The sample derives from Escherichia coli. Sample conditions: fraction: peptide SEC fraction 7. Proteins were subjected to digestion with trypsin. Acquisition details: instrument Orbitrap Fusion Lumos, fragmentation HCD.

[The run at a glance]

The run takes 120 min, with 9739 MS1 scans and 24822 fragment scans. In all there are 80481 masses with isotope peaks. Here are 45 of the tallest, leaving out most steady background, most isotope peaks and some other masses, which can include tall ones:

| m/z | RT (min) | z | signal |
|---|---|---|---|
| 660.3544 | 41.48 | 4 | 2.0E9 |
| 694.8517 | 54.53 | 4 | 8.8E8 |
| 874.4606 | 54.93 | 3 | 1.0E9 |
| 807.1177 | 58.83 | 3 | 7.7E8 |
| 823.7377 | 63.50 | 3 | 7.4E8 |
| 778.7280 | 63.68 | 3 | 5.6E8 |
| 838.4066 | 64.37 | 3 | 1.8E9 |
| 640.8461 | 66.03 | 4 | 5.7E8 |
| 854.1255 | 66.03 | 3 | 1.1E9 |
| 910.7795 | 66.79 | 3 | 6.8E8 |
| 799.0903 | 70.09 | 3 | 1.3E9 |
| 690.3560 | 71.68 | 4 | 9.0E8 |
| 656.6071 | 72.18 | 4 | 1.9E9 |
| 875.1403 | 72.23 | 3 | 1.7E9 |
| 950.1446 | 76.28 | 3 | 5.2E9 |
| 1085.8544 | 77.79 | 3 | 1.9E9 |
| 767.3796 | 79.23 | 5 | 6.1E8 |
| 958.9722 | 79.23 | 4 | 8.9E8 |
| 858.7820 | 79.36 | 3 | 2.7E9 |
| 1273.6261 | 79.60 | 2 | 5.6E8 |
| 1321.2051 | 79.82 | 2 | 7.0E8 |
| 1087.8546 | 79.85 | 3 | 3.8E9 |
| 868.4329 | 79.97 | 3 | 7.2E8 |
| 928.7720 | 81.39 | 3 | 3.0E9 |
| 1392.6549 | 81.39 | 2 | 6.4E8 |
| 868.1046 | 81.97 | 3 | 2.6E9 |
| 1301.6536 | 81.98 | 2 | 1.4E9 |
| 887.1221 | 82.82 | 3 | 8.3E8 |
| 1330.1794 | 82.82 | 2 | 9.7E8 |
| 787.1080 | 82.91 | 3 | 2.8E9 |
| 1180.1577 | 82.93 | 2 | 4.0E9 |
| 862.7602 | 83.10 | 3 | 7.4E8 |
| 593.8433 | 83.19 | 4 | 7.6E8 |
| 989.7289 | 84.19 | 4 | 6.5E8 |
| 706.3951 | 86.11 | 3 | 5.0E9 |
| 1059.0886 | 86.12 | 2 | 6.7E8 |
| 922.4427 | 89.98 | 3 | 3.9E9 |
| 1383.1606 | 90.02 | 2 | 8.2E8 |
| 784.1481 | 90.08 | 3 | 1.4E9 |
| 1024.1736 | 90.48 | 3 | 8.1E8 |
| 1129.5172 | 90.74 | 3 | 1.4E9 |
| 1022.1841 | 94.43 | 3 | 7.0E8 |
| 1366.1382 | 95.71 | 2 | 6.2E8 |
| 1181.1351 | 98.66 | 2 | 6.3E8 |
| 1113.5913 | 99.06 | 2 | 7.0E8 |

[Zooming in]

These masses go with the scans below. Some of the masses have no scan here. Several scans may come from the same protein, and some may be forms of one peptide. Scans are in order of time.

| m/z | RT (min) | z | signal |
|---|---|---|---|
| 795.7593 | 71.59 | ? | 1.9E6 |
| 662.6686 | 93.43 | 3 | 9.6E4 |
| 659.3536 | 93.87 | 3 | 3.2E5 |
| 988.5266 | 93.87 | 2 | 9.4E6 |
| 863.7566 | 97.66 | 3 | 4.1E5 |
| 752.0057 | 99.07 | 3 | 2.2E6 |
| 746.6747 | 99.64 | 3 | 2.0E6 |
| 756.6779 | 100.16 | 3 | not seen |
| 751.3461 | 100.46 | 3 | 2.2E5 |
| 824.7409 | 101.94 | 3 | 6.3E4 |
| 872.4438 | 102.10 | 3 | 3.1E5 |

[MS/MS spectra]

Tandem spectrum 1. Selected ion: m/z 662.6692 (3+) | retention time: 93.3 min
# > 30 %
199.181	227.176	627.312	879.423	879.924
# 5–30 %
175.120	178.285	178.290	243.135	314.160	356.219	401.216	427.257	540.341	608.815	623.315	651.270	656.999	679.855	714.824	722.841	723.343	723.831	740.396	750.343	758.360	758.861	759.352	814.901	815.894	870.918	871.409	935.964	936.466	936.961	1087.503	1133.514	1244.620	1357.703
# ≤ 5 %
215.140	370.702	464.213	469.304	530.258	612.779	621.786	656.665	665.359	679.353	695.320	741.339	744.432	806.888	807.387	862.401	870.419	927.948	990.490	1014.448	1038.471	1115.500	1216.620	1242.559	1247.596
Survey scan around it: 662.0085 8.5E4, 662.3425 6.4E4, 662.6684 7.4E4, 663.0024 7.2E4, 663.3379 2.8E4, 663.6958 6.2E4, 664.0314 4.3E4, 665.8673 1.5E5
Annotation: 175.120 = y1 +R | 401.216 = y3 +PE | 530.258 = y4 +E | 627.312 = y5 +P | 314.160 = y5++ | 740.396 = y6 +I | 370.702 = y6++ | 990.490 = y8 +SY | 1242.559 = y10 +LD[+23.9581] | 621.786 = y10++ | 695.320 = y11++ +F | 723.831 = y12++ +G | 759.352 = y13++ +A | 815.894 = y14++ +L | 936.961 = y16++ +LE | 227.176 = b2 +IL | 356.219 = b3 +E | 469.304 = b4 +L | 540.341 = b5 +A | 744.432 = b7 +GF | 612.779 = y10-H2O++ | 714.824 = y12-H2O++ | 750.343 = y13-H2O++ | 806.888 = y14-H2O++ | 871.409 = y15-H2O++ | 927.948 = y16-H2O++ | 199.181 = a2 | 656.665 = prec-H2O+++ | 215.140 = internal LE-CO | 243.135 = internal LE | 427.257 = internal LELA | 656.999 = prec-H2O+++ isotope | 807.387 = y14-H2O++ isotope
Peptide: ILELAGFLDSYIPEPER with an aluminium ion in place of three protons (+23.958 Da); the site is not settled
ID confidence: probable
From: Elongation factor Tu (tufA, P0A6N3)

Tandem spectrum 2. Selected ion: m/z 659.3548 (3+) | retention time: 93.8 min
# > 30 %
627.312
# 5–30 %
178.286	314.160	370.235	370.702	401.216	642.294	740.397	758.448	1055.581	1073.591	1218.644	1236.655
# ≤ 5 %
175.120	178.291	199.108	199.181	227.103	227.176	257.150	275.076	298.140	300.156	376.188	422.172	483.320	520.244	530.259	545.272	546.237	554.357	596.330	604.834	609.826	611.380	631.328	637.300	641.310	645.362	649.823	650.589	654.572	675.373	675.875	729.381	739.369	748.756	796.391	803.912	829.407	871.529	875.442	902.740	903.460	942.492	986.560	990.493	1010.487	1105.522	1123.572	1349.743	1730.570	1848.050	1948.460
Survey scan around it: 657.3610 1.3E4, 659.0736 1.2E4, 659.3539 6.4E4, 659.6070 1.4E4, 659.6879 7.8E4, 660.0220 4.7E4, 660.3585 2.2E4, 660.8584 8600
Against scan 1, the neutral mass is about 9.94 Da lighter. The peaks in common include that scan's y1, y3, y4, y5, y5++, y6, y6++ and y8.
Annotation: 175.120 = y1 +R | 401.216 = y3 +PE | 530.259 = y4 +E | 627.312 = y5 +P | 314.160 = y5++ | 740.397 = y6 +I | 370.702 = y6++ | 903.460 = y7 +Y | 990.493 = y8 +S | 1105.522 = y9 +D | 803.912 = y14++ | 875.442 = y15++ +E[+14.0157] | 227.176 = b2 +IL | 370.235 = b3 +E[+14.0157] | 483.320 = b4 +L | 554.357 = b5 +A | 611.380 = b6 +G | 758.448 = b7 +F | 871.529 = b8 +L | 986.560 = b9 +D | 1073.591 = b10 +S | 1236.655 = b11 +Y | 1349.743 = b12 +I | 1055.581 = b10-H2O | 1218.644 = b11-H2O | 199.181 = a2 | 199.108 = internal PE-CO | 227.103 = internal PE | 257.150 = internal LE[+14.0157] | 376.188 = internal FLD
Peptide: ILE[+14.0157]LAGFLDSYIPEPER
ID confidence: probable
From: Elongation factor Tu (tufA, P0A6N3)

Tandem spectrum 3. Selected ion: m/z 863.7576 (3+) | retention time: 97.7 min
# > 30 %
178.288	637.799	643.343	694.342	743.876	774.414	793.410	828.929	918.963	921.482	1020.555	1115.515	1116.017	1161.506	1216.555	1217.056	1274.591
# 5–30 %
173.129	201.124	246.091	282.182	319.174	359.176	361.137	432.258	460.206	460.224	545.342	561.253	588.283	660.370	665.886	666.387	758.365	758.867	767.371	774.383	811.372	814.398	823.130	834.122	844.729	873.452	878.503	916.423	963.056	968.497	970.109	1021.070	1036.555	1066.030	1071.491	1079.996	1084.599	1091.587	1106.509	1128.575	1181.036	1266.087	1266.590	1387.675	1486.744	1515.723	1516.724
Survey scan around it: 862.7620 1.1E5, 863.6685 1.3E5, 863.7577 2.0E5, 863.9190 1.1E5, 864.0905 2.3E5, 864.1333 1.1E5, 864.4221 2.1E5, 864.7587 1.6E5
Annotation: 246.091 = b2 +NM | 359.176 = b3 +I | 460.224 = b4 +T | 588.283 = b6 +GA | 1161.506 = b12 | 1274.591 = b13 +I | 1387.675 = b14 +L | 1486.744 = b15 +V
Peptide: NMITGAAQMDGAILVVAATDGPM[+15.9949]PQT
ID confidence: probable
From: Elongation factor Tu (tufA, P0A6N3)

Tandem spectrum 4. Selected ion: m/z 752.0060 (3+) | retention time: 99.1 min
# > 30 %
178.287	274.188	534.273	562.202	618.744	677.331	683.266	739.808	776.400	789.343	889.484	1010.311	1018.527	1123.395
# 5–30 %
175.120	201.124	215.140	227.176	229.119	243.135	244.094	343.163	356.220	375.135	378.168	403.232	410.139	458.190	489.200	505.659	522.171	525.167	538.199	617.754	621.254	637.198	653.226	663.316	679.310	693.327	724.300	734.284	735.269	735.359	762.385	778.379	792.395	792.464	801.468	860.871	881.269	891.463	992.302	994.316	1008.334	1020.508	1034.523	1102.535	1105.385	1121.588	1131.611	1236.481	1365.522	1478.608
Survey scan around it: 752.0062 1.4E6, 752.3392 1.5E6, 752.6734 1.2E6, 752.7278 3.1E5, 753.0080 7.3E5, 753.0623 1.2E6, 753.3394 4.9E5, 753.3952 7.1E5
Annotation: 175.120 = y1 +R | 274.188 = y2 +V | 403.232 = y3 +E | 534.273 = y4 +M | 677.331 = y5 +E[+14.0157] | 776.400 = y6 +V | 889.484 = y7 +L | 1018.527 = y8 +E | 1131.611 = y9 +L | 522.171 = b4 | 637.198 = b5 +D | 881.269 = b7 +DE | 1010.311 = b8 +E | 1123.395 = b9 +L | 1236.481 = b10 +L | 1365.522 = b11 +E | 1478.608 = b12 +L | 992.302 = b8-H2O | 1105.385 = b9-H2O | 201.124 = internal EV-CO | 215.140 = internal EL-CO | 227.176 = internal LL | 229.119 = internal EV | 243.135 = internal EL | 356.220 = internal ELL
Peptide: C[+57.0215]DM[+15.9949]VDDEELLELVE[+14.0157]MEVR
ID confidence: probable
From: Elongation factor Tu (tufA, P0A6N3)

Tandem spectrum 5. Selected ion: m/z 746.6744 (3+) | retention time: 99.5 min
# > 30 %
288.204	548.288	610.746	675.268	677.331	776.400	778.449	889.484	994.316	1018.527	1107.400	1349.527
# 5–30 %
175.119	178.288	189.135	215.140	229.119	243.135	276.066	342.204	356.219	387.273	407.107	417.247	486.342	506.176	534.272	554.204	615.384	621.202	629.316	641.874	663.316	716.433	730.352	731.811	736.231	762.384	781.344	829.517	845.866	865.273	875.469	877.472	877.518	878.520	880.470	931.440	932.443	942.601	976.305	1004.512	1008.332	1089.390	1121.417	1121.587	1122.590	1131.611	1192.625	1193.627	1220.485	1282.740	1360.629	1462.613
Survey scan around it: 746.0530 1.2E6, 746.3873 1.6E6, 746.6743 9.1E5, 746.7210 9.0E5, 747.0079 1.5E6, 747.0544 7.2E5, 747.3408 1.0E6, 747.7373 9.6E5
Against scan 4, the neutral mass is about 15.99 Da lighter. The peaks in common include that scan's y5, y6, y7, y8 and y9. Moved by the same mass: that scan's b4 to 506.176, b5 to 621.202, b7 to 865.273, b8 to 994.316, b9 to 1107.400.
Annotation: 189.135 = y1 +R[+14.0157] | 288.204 = y2 +V | 417.247 = y3 +E | 548.288 = y4 +M | 677.331 = y5 +E | 776.400 = y6 +V | 889.484 = y7 +L | 1018.527 = y8 +E | 1131.611 = y9 +L | 276.066 = b2 +C[+57.0215]D | 407.107 = b3 +M | 506.176 = b4 +V | 621.202 = b5 +D | 736.231 = b6 +D | 865.273 = b7 +E | 994.316 = b8 +E | 1107.400 = b9 +L | 1220.485 = b10 +L | 1349.527 = b11 +E | 1462.613 = b12 +L | 976.305 = b8-H2O | 1089.390 = b9-H2O | 215.140 = internal EL-CO | 229.119 = internal VE | 243.135 = internal EL | 342.204 = internal ELV | 356.219 = internal ELL
Peptide: C[+57.0215]DMVDDEELLELVEMEVR[+14.0157]
ID confidence: favoured
Other candidates: C[+57.0215]DMVDDEELLELVEME[+14.0157]VR, outside chance
From: Elongation factor Tu (tufA, P0A6N3)

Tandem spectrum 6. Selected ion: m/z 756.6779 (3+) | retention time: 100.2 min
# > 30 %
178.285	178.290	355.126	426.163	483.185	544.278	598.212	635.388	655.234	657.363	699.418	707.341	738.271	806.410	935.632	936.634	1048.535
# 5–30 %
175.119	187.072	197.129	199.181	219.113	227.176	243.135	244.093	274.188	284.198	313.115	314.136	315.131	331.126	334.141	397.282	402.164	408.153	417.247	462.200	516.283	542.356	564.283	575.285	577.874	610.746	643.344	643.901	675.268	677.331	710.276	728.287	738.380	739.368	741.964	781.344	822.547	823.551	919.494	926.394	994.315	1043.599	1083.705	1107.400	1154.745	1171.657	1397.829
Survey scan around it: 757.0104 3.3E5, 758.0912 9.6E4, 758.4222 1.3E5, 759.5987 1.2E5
Annotation: 175.119 = y1 +R | 274.188 = y2 +V | 417.247 = y3 +E[+14.0157] | 564.283 = y4 +M[+15.9949] | 707.341 = y5 +E[+14.0157] | 806.410 = y6 +V | 919.494 = y7 +L | 1048.535 = y8 +E | 994.315 = b8 | 1107.400 = b9 +L | 643.344 = y5-CH4SO
Peptide: C[+57.0215]DMVDDEELLELVE[+14.0157]M[+15.9949]E[+14.0157]VR
ID confidence: uncertain
From: Elongation factor Tu (tufA, P0A6N3), if the peptide is right

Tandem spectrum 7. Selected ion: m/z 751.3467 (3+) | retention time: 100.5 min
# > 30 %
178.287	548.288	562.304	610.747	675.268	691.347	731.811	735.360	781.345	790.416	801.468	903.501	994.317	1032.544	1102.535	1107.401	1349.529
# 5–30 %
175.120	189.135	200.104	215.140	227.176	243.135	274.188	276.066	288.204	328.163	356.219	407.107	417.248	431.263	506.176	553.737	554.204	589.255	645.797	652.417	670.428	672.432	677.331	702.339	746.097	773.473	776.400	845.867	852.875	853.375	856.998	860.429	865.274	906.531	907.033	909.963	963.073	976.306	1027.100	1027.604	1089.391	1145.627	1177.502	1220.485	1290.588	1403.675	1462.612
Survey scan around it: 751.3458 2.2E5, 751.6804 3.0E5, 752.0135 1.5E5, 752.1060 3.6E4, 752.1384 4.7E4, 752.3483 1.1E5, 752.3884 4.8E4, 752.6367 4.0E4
Annotation: 175.120 = y1 +R | 274.188 = y2 +V | 417.248 = y3 +E[+14.0157] | 548.288 = y4 +M | 691.347 = y5 +E[+14.0157] | 790.416 = y6 +V | 903.501 = y7 +L | 1032.544 = y8 +E | 1145.627 = y9 +L | 276.066 = b2 +C[+57.0215]D | 407.107 = b3 +M | 506.176 = b4 +V | 865.274 = b7 +DDE | 994.317 = b8 +E | 1107.401 = b9 +L | 1220.485 = b10 +L | 1349.529 = b11 +E | 1462.612 = b12 +L | 976.306 = b8-H2O | 1089.391 = b9-H2O | 215.140 = internal EL-CO | 227.176 = internal LL | 243.135 = internal EL | 356.219 = internal ELL
Peptide: C[+57.0215]DMVDDEELLELVE[+14.0157]ME[+14.0157]VR
ID confidence: favoured
Other candidates: C[+57.0215]DMVDDEELLELVEME[+14.0157]VR[+14.0157], outside chance
From: Elongation factor Tu (tufA, P0A6N3)

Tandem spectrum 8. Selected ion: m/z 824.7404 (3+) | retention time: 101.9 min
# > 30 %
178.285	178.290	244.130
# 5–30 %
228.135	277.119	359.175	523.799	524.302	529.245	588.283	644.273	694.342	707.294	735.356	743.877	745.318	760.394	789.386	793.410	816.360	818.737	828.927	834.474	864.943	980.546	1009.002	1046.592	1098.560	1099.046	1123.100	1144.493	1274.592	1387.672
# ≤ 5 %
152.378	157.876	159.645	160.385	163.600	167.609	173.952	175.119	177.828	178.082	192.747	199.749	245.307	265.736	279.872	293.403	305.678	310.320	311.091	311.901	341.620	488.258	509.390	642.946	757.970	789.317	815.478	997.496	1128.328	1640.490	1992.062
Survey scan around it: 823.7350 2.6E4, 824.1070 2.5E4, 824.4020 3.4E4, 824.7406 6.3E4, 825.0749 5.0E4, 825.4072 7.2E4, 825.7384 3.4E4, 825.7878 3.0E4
Against scan 3, this peptide measures about 117.05 Da lighter. Recurring here: scan 3's b3, b6, b13 and b14.
Annotation: 244.130 = y2 +PQ | 529.245 = y5 +GPM | 644.273 = y6 +D | 745.318 = y7 +T | 816.360 = y8 +A | 359.175 = b3 +NMI | 588.283 = b6 +TGA | 1274.592 = b13 | 1387.672 = b14 +L | 818.737 = prec-H2O+++
Peptide: NMITGAAQMDGAILVVAATDGPMPQ
ID confidence: probable
From: Elongation factor Tu (tufA, P0A6N3)

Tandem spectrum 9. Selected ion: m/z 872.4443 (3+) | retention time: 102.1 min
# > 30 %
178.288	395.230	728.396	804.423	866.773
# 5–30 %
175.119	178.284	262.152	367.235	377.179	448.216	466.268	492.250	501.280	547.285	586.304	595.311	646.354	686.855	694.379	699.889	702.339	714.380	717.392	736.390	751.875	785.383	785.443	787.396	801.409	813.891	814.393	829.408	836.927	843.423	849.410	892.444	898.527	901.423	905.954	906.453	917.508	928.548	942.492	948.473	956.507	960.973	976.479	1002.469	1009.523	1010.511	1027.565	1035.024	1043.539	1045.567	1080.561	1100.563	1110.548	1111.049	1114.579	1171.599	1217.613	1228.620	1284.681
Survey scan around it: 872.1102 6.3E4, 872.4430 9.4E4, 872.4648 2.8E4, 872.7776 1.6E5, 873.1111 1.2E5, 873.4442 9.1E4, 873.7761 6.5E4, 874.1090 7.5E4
Annotation: 175.119 = y1 +R | 501.280 = y4 +PQT | 901.423 = y8 | 1002.469 = y9 +T | 866.773 = prec-NH3+++
Peptide: MITGAAQMDGAILVVAATDGPMPQTR
ID confidence: uncertain
From: Elongation factor Tu (tufA, P0A6N3), if the peptide is right

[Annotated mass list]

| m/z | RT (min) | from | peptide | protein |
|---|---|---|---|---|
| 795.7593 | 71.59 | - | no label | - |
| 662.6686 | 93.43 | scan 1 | ILELAGFLDSYIPEPER, carrying an aluminium ion in place of three protons (+23.958 Da) at an undetermined site | tufA |
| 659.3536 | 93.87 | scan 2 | ILE[+14.0157]LAGFLDSYIPEPER | tufA |
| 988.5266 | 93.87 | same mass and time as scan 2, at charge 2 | ILE[+14.0157]LAGFLDSYIPEPER | tufA |
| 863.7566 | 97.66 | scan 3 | NMITGAAQMDGAILVVAATDGPM[+15.9949]PQT | tufA |
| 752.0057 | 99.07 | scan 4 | C[+57.0215]DM[+15.9949]VDDEELLELVE[+14.0157]MEVR | tufA |
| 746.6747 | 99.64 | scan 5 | C[+57.0215]DMVDDEELLELVEMEVR[+14.0157] (site uncertain) | tufA |
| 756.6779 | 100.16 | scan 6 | C[+57.0215]DMVDDEELLELVE[+14.0157]M[+15.9949]E[+14.0157]VR (only a guess) | tufA, if the peptide is right |
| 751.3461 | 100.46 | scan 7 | C[+57.0215]DMVDDEELLELVE[+14.0157]ME[+14.0157]VR (site uncertain) | tufA |
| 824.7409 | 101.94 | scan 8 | NMITGAAQMDGAILVVAATDGPMPQ | tufA |
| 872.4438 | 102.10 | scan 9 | MITGAAQMDGAILVVAATDGPMPQTR (uncertain) | tufA, if the peptide is right |

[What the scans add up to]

- Scans 1, 2, 3, 4, 5, 7 and 8: 4 peptides of Elongation factor Tu (tufA, P0A6N3). These scans cover residues 91-116, 138-155 and 189-205 of its 394 residues. Scans 6 and 9 may belong here too.